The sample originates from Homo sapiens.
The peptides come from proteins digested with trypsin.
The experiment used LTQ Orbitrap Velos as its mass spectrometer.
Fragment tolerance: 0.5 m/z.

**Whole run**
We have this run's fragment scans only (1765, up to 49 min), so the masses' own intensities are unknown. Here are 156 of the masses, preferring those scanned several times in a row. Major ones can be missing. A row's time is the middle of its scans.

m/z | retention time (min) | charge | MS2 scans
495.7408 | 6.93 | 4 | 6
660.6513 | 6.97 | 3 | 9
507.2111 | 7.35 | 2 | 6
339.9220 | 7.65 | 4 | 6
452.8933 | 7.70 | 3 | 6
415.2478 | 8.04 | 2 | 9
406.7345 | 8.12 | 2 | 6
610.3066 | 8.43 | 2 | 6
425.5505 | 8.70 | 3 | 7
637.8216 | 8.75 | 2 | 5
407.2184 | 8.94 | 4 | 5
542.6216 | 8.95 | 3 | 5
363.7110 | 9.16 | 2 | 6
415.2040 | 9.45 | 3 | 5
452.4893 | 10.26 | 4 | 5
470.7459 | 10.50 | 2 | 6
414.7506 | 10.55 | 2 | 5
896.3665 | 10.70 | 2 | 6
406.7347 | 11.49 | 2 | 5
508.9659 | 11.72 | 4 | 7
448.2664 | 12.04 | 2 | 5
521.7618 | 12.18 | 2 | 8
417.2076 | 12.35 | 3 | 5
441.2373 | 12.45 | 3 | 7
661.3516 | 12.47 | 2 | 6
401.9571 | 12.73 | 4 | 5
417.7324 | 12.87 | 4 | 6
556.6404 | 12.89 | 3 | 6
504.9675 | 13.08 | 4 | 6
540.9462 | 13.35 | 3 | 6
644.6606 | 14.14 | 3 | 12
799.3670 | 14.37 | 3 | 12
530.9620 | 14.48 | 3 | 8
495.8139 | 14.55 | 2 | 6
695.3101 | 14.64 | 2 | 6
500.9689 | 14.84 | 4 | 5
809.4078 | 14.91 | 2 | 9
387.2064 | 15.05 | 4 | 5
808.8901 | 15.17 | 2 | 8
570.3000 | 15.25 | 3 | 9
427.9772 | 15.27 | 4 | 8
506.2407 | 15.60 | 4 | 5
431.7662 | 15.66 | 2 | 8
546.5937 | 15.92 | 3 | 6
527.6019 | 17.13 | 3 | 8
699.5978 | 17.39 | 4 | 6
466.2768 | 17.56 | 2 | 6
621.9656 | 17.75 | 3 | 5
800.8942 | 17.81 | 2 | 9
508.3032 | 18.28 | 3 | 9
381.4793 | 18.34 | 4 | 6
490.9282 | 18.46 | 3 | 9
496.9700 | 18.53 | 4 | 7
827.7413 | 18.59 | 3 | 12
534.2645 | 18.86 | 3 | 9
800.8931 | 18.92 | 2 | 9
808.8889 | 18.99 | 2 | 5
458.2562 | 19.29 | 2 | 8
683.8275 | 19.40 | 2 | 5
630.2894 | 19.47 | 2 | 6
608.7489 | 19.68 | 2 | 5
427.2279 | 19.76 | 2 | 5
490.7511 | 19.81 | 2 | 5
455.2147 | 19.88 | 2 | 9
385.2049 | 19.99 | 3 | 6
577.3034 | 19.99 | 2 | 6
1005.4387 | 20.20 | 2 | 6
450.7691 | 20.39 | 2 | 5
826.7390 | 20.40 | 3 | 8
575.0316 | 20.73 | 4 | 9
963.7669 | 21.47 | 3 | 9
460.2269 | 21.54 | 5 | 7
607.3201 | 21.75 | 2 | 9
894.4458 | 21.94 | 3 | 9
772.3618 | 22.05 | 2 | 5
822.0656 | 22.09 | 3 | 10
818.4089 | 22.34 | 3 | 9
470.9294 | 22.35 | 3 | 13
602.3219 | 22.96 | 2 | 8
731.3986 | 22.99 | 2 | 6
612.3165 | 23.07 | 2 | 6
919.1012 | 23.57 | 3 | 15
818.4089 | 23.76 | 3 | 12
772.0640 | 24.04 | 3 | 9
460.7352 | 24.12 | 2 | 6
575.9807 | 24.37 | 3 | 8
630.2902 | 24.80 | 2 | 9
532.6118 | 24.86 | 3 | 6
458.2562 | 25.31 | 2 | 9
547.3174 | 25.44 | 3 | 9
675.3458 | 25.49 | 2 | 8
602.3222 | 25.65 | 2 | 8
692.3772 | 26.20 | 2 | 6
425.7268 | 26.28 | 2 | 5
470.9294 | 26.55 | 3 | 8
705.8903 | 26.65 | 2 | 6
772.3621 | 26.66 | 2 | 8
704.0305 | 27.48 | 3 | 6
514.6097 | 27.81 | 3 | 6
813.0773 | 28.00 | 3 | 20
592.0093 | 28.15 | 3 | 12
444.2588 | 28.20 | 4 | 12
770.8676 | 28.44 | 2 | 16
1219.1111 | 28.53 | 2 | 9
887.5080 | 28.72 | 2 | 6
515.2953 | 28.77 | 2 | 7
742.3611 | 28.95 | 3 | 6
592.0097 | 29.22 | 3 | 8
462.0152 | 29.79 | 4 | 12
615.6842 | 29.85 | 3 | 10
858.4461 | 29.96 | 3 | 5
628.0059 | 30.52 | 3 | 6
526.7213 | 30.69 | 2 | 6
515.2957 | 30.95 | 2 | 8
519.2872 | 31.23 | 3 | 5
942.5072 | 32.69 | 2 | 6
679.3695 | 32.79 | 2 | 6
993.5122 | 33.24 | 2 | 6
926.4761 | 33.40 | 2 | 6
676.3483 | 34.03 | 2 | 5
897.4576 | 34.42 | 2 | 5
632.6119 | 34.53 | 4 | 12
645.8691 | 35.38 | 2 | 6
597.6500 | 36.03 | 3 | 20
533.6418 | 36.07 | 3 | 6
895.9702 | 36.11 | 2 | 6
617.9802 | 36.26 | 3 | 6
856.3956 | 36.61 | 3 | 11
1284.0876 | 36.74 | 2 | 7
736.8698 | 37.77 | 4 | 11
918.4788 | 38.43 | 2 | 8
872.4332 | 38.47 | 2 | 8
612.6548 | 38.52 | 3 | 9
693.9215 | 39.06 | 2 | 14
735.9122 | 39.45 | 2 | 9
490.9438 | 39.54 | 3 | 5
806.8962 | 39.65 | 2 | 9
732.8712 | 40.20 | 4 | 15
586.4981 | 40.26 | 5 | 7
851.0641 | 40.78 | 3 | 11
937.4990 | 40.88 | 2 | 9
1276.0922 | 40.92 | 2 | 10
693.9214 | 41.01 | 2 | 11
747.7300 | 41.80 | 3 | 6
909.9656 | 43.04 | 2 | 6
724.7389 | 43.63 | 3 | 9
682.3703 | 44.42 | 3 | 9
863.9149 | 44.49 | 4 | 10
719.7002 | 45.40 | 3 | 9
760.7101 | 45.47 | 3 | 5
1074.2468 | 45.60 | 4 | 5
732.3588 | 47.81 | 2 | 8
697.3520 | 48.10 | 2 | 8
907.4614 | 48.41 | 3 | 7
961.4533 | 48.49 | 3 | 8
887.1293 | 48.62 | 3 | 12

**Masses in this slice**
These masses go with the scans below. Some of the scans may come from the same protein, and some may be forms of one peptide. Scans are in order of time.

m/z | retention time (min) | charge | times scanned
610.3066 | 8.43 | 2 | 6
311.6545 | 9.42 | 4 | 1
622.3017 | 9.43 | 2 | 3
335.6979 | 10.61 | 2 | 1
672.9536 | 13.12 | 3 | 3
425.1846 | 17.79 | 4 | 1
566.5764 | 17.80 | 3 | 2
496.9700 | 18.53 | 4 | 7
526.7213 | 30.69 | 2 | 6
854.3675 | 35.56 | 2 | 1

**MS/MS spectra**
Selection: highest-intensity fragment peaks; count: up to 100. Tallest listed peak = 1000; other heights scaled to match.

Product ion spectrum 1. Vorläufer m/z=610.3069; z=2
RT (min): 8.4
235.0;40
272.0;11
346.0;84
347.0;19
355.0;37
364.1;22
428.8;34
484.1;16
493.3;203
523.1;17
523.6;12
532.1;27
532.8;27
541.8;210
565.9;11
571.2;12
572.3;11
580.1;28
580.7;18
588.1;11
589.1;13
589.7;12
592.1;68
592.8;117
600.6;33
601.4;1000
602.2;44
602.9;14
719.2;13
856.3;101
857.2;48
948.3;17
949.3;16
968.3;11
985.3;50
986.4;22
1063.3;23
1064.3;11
Rank 1: HPEHFSGRPR, confident, 99%
Source protein: Fibronectin (FN1, P02751)
Annotated peaks: [(235.0, "b2"), (272.0, "y2"), (346.0, "b3-H2O"), (364.1, "b3"), (428.8, "y7(2+)"), (493.3, "y8(2+)"), (532.8, "y9-H2O(2+)"), (541.8, "y9(2+)"), (601.4, "precursor-H2O(2+)"), (856.3, "y7"), (857.2, "y7+i"), (948.3, "b8"), (985.3, "y8"), (986.4, "y8+i")]

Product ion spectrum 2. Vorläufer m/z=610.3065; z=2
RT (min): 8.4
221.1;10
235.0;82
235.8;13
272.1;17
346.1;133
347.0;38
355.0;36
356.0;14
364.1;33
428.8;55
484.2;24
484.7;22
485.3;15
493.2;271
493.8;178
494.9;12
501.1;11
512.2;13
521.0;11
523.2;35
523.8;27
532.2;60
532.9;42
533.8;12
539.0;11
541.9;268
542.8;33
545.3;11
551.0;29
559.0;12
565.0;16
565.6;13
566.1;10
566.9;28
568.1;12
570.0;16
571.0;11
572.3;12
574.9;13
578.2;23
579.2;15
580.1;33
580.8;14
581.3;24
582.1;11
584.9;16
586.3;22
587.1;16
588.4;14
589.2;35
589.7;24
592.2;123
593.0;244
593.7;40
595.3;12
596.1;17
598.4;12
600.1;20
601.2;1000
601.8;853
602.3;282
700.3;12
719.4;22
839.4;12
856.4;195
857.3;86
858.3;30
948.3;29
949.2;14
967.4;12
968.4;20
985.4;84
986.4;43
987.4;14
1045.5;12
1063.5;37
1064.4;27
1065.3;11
Same precursor as scan 1 and at about the same time. Shared peaks include that scan's b2, b3, b8, y7, y7(2+), y8, y8(2+) and y9(2+).
Rank 1: HPEHFSGRPR, confident, 99%
Source protein: Fibronectin (FN1, P02751)
Annotated peaks: [(235.0, "b2"), (346.1, "b3-H2O"), (364.1, "b3"), (428.8, "y7(2+)"), (493.2, "y8(2+)"), (541.9, "y9(2+)"), (601.2, "precursor-H2O(2+)"), (719.4, "y6"), (856.4, "y7"), (857.3, "y7+i"), (948.3, "b8"), (949.2, "b8+i"), (968.4, "y8-NH3"), (985.4, "y8"), (986.4, "y8+i")]

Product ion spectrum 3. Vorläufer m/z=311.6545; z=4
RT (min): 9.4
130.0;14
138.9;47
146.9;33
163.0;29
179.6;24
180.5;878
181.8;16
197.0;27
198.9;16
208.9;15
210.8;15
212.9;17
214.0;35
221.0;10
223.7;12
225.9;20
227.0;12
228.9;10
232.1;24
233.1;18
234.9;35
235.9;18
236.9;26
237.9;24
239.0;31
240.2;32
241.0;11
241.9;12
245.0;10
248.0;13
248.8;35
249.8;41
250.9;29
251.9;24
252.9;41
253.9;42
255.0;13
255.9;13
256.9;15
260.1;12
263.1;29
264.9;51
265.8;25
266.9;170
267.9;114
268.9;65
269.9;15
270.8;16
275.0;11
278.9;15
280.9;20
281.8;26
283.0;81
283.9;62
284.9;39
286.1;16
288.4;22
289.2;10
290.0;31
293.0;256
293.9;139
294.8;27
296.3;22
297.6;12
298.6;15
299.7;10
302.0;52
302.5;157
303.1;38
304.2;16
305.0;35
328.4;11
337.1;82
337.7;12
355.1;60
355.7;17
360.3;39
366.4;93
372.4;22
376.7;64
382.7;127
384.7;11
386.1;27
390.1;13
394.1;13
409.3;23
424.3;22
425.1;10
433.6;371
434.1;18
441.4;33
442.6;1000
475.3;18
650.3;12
Rank 1: PHYHSFDGRK, confident, 98%
Source protein: IgGFc-binding protein (FCGBP, Q9Y6R7)
Annotated peaks: [(180.5, "y3(2+)"), (283.0, "y7(3+)"), (302.5, "b5-H2O(2+) or y5-H2O(2+)"), (360.3, "y3"), (433.6, "b7-H2O(2+)"), (442.6, "b7(2+)")]

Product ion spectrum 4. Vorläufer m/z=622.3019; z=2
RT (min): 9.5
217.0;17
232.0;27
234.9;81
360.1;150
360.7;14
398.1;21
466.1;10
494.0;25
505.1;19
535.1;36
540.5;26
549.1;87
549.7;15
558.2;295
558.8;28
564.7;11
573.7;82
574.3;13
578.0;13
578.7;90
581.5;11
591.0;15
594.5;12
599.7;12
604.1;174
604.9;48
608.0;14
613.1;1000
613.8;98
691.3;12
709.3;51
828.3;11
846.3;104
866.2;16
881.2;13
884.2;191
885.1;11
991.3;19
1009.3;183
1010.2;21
Rank 1: PHYHSFDGRK, confident, 99%
Source protein: IgGFc-binding protein (FCGBP, Q9Y6R7)
Annotated peaks: [(234.9, "b2"), (360.1, "y3"), (398.1, "b3"), (535.1, "b4"), (549.1, "b9(2+)"), (573.7, "y9(2+)"), (604.1, "b5-H2O"), (604.9, "b5-H2O+i"), (613.1, "precursor-H2O(2+)"), (709.3, "y6"), (846.3, "y7"), (884.2, "b7"), (885.1, "b7+i"), (1009.3, "y8"), (1010.2, "y8+i")]

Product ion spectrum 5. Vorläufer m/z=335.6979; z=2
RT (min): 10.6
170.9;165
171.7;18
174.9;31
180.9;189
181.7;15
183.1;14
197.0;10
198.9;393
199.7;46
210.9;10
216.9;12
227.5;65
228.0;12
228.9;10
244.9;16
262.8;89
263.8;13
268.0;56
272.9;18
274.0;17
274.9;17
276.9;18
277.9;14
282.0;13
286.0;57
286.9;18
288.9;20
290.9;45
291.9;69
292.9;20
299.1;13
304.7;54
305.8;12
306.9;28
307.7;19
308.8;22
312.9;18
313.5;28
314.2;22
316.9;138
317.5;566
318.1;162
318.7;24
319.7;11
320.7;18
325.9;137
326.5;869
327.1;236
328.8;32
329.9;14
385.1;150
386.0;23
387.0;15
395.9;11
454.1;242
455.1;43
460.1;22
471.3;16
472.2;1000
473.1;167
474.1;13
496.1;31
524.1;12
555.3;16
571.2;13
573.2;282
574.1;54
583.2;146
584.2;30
Rank 1: not identified

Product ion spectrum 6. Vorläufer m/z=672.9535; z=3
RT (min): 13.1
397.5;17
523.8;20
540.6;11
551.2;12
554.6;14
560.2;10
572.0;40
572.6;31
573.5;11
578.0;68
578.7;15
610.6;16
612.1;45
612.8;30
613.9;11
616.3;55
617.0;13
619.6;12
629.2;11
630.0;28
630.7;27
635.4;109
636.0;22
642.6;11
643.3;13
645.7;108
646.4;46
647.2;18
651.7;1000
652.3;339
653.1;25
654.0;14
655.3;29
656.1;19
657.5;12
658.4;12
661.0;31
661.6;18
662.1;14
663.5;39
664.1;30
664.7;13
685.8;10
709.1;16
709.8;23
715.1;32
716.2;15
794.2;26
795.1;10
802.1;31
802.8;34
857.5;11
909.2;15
Rank 1: IGDQWDKQHDM(+15.99)GHM(+15.99)MR, tentative, 40% or IGDQWDKQHDM(+15.99)GHMM(+15.99)R, tentative, 40% or IGDQWDKQHDMGHM(+15.99)M(+15.99)R, doubtful, 10%
Same sequence; the site is what is uncertain.
Source protein: Fibronectin (FN1, P02751)
Annotated peaks (best match): [(635.4, "y15(3+)"), (651.7, "y10(2+)")]

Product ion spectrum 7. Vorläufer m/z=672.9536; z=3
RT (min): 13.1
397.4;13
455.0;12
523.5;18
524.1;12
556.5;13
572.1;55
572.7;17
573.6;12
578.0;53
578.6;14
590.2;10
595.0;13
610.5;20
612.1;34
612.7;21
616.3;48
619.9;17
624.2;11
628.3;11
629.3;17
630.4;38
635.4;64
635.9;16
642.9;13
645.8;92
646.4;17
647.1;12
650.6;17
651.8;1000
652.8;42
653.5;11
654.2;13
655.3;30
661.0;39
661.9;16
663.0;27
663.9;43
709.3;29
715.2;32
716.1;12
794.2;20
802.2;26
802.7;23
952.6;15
Rank 1: IGDQWDKQHDM(+15.99)GHMM(+15.99)R, tentative, 50% or IGDQWDKQHDM(+15.99)GHM(+15.99)MR, tentative, 45% or IGDQWDKQHDMGHM(+15.99)M(+15.99)R, doubtful, 5%
Same sequence; the site is what is uncertain.
Source protein: Fibronectin (FN1, P02751)
Annotated peaks (best match): [(635.4, "y15(3+)"), (651.8, "y10(2+)"), (709.3, "y11(2+)"), (715.2, "b6"), (716.1, "b6+i"), (794.2, "y6"), (802.2, "y12(2+)")]

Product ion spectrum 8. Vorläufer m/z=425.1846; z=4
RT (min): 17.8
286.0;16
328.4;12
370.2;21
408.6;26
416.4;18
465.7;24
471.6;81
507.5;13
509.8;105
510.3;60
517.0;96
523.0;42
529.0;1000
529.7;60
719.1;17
Rank 1: IGDQWDKQHDMGHM, confident, 99%
Source protein: Fibronectin (FN1, P02751)
Annotated peaks: [(408.6, "b10(3+)"), (471.6, "b12(3+) or y11(3+)"), (509.8, "y12(3+)"), (517.0, "b13(3+)"), (529.0, "y13(3+)")]

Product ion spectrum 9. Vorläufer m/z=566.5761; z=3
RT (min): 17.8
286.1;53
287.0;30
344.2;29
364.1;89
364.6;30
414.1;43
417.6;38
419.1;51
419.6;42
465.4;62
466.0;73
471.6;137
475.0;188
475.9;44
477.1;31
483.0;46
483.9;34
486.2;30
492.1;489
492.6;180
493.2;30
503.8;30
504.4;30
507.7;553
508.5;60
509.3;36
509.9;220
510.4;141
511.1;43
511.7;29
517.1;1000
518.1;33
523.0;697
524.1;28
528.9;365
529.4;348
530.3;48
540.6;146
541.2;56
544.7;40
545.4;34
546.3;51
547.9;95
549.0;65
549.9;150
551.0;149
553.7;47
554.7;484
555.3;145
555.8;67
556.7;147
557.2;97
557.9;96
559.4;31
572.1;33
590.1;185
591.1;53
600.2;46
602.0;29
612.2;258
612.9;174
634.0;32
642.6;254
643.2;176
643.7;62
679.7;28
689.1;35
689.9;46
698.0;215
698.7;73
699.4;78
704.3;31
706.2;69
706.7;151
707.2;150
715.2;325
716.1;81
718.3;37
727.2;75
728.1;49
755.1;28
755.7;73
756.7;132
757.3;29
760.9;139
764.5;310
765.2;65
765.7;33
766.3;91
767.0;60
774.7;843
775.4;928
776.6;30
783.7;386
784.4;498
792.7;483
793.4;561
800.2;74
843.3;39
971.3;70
The same neutral mass as scan 8, in a different charge state and at about the same time. The peaks in common include scan 8's b13(3+), y12(3+) and y13(3+).
Rank 1: IGDQWDKQHDMGHM, confident, 99%
Source protein: Fibronectin (FN1, P02751)
Annotated peaks: [(286.1, "b3"), (414.1, "b4"), (475.0, "y4"), (475.9, "y4+i"), (492.1, "y8(2+)"), (509.9, "y12(3+)"), (517.1, "b13(3+)"), (528.9, "y13(3+)"), (549.9, "y9(2+)"), (554.7, "b9(2+)"), (590.1, "y5"), (591.1, "y5+i"), (600.2, "b5"), (612.2, "b10(2+)"), (642.6, "y10(2+)"), (707.2, "y11(2+)"), (715.2, "b6"), (716.1, "b6+i"), (727.2, "y6"), (764.5, "y12(2+)"), (774.7, "b13(2+)"), (792.7, "y13(2+)"), (843.3, "b7"), (971.3, "b8")]

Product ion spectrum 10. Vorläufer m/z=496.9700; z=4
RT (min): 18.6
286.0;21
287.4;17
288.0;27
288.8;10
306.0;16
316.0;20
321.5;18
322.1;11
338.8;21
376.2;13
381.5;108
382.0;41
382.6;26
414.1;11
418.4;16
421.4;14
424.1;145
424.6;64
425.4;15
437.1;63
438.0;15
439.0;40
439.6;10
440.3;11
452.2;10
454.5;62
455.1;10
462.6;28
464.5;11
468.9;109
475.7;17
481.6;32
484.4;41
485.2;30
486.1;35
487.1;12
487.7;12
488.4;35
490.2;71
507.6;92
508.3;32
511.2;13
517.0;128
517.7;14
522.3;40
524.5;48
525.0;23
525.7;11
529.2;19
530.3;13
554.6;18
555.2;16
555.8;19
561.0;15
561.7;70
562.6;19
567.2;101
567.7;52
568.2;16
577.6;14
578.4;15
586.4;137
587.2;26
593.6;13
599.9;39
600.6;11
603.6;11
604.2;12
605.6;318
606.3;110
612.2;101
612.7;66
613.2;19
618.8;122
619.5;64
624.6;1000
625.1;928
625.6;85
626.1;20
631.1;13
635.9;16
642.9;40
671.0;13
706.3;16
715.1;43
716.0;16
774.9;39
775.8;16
Compared with scan 8, this peptide measures about 287.14 Da heavier. The peaks in common include that scan's b13(3+). Shifted by that mass, divided by the ion's charge: that scan's y12(3+) to 605.6 (y14(3+) here), y13(3+) to 624.6 (y15(3+) here).
Rank 1: IGDQWDKQHDMGHMMR, confident, 99%
Source protein: Fibronectin (FN1, P02751)
Annotated peaks: [(286.0, "b3"), (381.5, "y9(3+) or y6(2+)"), (437.1, "y3"), (438.0, "y3+i"), (507.6, "y8(2+)"), (517.0, "b13(3+)"), (605.6, "y14(3+)"), (612.2, "b10(2+)"), (624.6, "y15(3+)"), (774.9, "b13(2+)")]

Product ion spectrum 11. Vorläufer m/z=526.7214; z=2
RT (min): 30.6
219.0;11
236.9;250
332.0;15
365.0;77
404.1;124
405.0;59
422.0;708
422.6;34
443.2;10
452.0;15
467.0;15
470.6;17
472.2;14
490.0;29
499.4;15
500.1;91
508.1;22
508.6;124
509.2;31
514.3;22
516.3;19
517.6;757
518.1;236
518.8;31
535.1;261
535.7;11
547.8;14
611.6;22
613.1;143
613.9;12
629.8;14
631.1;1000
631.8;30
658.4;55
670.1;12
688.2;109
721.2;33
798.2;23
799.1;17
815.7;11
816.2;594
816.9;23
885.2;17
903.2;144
Rank 1: ESDWLGQSM, confident, 99%
Source protein: Immunoglobulin heavy constant mu (IGHM, P01871)
Annotated peaks: [(236.9, "y2"), (365.0, "y3"), (404.1, "y4-H2O"), (422.0, "y4"), (490.0, "a4"), (500.1, "b4-H2O"), (517.6, "precursor-H2O(2+)"), (535.1, "y5"), (613.1, "b5-H2O"), (631.1, "b5"), (688.2, "b6"), (721.2, "y6"), (798.2, "b7-H2O"), (816.2, "b7"), (903.2, "b8")]

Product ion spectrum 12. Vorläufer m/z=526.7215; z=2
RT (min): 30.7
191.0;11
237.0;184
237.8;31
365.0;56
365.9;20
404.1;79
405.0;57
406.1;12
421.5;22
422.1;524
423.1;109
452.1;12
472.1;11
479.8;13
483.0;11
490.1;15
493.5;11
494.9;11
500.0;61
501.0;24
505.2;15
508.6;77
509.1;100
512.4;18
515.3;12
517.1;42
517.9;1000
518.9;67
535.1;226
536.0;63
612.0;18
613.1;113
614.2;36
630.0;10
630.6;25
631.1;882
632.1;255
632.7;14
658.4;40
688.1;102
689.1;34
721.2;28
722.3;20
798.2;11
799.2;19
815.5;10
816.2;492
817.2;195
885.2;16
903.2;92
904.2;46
The same precursor as scan 11 and at about the same time. Recurring here: scan 11's b6, b7, b8, y2, y3, y4, y5 and y6.
Rank 1: ESDWLGQSM, confident, 99%
Source protein: Immunoglobulin heavy constant mu (IGHM, P01871)
Annotated peaks: [(237.0, "y2"), (365.0, "y3"), (365.9, "y3+i"), (404.1, "y4-H2O"), (422.1, "y4"), (423.1, "y4+i"), (500.0, "b4-H2O"), (501.0, "b4-H2O+i"), (517.1, "y5-H2O"), (517.9, "precursor-H2O(2+)"), (535.1, "y5"), (536.0, "y5+i"), (613.1, "b5-H2O"), (614.2, "b5-H2O+i"), (631.1, "b5"), (632.1, "b5+i"), (688.1, "b6"), (689.1, "b6+i"), (721.2, "y6"), (816.2, "b7"), (817.2, "b7+i"), (903.2, "b8"), (904.2, "b8+i")]

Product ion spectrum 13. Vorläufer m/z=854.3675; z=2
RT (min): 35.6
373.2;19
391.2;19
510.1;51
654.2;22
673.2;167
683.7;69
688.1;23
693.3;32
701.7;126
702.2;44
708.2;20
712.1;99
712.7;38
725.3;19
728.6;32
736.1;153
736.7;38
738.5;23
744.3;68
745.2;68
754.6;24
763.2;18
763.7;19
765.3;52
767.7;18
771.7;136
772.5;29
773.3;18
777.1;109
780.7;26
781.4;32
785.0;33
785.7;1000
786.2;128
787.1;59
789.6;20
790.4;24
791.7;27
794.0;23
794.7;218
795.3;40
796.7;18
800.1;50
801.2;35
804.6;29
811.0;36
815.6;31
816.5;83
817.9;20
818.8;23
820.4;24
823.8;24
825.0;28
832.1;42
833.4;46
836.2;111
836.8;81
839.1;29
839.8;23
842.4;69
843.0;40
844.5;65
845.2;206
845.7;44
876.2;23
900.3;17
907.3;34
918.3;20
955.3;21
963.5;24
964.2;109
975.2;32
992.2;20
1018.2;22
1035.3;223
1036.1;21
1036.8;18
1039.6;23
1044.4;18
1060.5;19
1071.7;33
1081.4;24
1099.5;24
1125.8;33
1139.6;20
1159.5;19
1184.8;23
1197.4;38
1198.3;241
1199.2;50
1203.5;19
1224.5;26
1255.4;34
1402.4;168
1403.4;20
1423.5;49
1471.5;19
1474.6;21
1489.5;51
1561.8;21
Rank 1: HSGEENFYAYGFSVT, confident, 99%
Source protein: C4b-binding protein alpha chain (C4BPA, P04003)
Annotated peaks: [(510.1, "y5"), (654.2, "b6"), (673.2, "y6"), (701.7, "b12(2+)"), (736.1, "b13-H2O(2+)"), (744.3, "y7"), (785.7, "b14-H2O(2+)"), (794.7, "b14(2+)"), (845.2, "precursor-H2O(2+)"), (907.3, "y8"), (964.2, "b8"), (1018.2, "b9-NH3"), (1035.3, "b9"), (1036.1, "b9+i"), (1198.3, "b10"), (1199.2, "b10+i"), (1255.4, "b11"), (1402.4, "b12"), (1403.4, "b12+i"), (1471.5, "b13-H2O"), (1489.5, "b13")]

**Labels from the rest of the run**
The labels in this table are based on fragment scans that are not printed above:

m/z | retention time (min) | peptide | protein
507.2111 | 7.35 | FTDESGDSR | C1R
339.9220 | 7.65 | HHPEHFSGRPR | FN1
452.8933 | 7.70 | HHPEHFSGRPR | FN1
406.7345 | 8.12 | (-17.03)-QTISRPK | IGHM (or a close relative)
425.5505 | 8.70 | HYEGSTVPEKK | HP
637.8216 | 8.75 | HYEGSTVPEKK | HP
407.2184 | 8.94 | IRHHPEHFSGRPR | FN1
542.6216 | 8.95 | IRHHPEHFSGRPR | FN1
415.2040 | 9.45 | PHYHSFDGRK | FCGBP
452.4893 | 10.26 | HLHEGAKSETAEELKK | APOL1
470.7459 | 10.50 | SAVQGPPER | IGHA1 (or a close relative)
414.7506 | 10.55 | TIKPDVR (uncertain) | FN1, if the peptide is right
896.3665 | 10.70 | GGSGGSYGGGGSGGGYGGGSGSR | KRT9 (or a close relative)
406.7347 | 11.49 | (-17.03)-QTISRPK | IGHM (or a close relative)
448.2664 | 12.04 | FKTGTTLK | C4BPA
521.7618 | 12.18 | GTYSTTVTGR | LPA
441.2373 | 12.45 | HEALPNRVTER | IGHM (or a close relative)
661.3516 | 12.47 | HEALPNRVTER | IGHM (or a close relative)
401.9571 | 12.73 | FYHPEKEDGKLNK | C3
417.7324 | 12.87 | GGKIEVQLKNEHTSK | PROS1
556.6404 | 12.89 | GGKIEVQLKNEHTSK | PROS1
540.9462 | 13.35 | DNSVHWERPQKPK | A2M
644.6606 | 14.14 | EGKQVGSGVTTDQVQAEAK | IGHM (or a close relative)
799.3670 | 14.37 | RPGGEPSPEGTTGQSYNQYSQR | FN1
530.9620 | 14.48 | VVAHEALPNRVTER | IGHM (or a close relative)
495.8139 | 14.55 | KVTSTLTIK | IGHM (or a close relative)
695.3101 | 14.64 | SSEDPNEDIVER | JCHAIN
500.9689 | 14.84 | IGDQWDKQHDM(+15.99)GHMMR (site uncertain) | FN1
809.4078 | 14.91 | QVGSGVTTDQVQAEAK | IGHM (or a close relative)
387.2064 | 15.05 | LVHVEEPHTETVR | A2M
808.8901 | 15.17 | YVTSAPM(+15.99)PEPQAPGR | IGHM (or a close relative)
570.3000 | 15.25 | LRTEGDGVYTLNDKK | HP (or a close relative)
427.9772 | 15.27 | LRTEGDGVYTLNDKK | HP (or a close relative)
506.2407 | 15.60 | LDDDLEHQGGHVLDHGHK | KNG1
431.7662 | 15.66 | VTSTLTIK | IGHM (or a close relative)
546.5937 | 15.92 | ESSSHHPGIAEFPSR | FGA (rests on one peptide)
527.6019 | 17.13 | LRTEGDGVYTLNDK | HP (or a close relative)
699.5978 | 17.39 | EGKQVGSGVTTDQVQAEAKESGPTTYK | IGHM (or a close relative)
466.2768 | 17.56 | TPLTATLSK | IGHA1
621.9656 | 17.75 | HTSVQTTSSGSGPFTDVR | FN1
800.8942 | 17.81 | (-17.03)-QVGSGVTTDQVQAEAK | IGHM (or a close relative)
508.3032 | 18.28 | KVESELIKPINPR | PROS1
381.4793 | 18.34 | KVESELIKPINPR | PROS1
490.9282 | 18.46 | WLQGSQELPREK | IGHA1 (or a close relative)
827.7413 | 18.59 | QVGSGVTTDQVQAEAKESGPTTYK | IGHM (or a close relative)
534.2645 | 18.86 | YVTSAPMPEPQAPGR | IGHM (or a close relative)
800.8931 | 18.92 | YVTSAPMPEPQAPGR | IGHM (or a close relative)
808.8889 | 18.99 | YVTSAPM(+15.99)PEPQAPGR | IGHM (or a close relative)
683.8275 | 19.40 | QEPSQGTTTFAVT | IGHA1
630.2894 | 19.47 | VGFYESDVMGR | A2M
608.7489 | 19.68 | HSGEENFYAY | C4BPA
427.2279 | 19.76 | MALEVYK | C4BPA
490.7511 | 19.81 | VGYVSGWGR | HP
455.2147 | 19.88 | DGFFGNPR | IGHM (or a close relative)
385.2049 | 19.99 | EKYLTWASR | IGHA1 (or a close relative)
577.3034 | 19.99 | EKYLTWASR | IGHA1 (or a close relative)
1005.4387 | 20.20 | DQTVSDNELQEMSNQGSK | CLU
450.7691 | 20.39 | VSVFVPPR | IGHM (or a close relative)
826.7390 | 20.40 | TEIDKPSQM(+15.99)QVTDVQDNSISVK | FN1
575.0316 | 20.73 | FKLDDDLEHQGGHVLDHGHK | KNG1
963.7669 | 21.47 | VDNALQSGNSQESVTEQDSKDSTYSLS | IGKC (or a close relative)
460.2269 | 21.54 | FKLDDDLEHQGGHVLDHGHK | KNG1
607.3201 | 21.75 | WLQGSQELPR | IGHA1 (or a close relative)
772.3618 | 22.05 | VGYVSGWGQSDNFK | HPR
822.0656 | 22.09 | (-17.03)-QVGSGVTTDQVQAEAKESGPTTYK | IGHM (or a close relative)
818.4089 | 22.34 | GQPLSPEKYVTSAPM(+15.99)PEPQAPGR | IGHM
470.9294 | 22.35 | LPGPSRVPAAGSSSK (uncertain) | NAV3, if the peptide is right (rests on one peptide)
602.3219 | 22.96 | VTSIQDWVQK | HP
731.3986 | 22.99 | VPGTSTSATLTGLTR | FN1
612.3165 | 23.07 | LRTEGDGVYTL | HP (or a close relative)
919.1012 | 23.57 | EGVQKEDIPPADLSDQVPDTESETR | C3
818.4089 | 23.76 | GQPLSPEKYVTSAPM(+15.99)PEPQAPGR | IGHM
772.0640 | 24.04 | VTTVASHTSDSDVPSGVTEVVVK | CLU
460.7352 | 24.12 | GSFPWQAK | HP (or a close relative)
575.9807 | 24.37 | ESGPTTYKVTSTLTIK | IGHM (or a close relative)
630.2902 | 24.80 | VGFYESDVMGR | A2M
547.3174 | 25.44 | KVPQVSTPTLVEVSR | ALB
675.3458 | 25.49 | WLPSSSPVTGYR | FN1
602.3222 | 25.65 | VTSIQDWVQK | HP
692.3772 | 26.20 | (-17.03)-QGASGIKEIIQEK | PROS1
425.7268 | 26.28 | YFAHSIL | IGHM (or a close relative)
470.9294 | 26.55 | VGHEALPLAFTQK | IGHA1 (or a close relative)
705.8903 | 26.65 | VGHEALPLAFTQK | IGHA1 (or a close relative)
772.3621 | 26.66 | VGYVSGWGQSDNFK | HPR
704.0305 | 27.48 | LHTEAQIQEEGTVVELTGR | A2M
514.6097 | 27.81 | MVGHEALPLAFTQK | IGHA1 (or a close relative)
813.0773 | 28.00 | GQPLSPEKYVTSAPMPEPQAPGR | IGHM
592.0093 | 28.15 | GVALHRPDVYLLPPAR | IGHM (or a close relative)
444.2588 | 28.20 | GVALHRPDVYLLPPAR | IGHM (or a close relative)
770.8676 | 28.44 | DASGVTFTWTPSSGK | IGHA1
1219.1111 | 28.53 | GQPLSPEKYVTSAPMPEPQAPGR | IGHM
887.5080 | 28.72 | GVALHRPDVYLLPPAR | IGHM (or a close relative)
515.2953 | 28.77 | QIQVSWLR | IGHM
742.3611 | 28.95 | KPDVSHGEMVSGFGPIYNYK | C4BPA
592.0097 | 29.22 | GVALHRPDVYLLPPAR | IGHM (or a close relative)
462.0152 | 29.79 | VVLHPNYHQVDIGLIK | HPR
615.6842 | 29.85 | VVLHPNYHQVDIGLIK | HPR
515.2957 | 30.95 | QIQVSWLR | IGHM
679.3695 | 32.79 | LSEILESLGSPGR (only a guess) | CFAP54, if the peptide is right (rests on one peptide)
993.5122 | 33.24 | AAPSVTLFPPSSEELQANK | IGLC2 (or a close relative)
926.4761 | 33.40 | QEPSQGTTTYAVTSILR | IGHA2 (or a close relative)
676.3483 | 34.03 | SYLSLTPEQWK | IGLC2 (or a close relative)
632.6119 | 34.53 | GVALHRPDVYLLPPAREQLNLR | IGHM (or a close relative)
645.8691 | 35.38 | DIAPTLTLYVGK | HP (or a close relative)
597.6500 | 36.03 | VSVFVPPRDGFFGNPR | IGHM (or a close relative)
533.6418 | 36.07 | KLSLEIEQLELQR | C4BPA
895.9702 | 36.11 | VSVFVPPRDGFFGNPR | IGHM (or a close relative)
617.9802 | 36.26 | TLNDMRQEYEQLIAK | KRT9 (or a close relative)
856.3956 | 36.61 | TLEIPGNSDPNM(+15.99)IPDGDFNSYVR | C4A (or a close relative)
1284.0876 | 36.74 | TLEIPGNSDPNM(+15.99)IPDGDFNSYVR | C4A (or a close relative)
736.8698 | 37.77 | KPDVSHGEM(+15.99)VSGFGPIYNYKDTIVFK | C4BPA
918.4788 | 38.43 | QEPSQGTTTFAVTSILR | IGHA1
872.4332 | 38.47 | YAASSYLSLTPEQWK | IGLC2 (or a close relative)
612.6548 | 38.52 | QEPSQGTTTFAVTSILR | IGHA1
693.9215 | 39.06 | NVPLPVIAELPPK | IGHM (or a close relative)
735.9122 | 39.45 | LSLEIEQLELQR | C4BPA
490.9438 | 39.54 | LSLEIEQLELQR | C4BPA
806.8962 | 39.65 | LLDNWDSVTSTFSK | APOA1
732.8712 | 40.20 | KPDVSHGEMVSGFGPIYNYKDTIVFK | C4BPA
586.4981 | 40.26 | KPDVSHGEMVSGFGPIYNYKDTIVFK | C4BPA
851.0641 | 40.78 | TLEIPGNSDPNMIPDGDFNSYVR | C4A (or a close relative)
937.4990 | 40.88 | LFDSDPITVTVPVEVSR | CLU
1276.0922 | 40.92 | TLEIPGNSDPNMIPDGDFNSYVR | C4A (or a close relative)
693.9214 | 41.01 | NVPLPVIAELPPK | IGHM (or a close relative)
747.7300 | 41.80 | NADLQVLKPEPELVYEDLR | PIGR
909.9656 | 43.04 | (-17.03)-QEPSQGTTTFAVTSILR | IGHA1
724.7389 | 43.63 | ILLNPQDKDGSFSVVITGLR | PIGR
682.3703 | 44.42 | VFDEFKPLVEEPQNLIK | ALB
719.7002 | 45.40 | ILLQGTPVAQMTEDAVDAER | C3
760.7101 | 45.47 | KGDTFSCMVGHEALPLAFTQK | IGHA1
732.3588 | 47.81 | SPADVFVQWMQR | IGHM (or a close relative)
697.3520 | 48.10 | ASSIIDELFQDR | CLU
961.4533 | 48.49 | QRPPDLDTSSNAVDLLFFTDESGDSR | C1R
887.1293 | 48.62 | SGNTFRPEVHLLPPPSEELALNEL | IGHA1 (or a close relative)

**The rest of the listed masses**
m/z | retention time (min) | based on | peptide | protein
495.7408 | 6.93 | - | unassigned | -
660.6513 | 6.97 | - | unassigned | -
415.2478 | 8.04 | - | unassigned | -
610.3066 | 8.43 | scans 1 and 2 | HPEHFSGRPR | FN1
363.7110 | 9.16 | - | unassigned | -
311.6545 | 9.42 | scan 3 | PHYHSFDGRK | FCGBP
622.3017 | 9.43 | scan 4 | PHYHSFDGRK | FCGBP
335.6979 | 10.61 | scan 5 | unassigned | -
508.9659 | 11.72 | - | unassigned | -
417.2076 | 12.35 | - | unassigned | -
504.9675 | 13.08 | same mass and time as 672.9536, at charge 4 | IGDQWDKQHDM(+15.99)GHMM(+15.99)R (site uncertain) | FN1
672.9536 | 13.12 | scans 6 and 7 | IGDQWDKQHDM(+15.99)GHMM(+15.99)R (site uncertain) | FN1
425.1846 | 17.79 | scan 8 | IGDQWDKQHDMGHM | FN1
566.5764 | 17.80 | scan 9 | IGDQWDKQHDMGHM | FN1
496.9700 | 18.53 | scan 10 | IGDQWDKQHDMGHMMR | FN1
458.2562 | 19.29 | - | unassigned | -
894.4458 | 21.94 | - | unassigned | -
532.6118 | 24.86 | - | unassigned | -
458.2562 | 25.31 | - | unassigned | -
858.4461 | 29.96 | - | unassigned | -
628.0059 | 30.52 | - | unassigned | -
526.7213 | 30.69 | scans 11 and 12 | ESDWLGQSM | IGHM
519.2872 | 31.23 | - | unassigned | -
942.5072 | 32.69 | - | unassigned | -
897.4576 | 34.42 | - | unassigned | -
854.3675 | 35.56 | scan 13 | HSGEENFYAYGFSVT | C4BPA
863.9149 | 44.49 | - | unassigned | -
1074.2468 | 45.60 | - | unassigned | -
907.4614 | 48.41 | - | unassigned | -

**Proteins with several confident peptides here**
- Scans 1, 2, 6, 7, 8, 9 and 10: 3 peptides of Fibronectin (FN1, P02751). These scans cover residues 480-495 and 1484-1493 of its 2477 residues.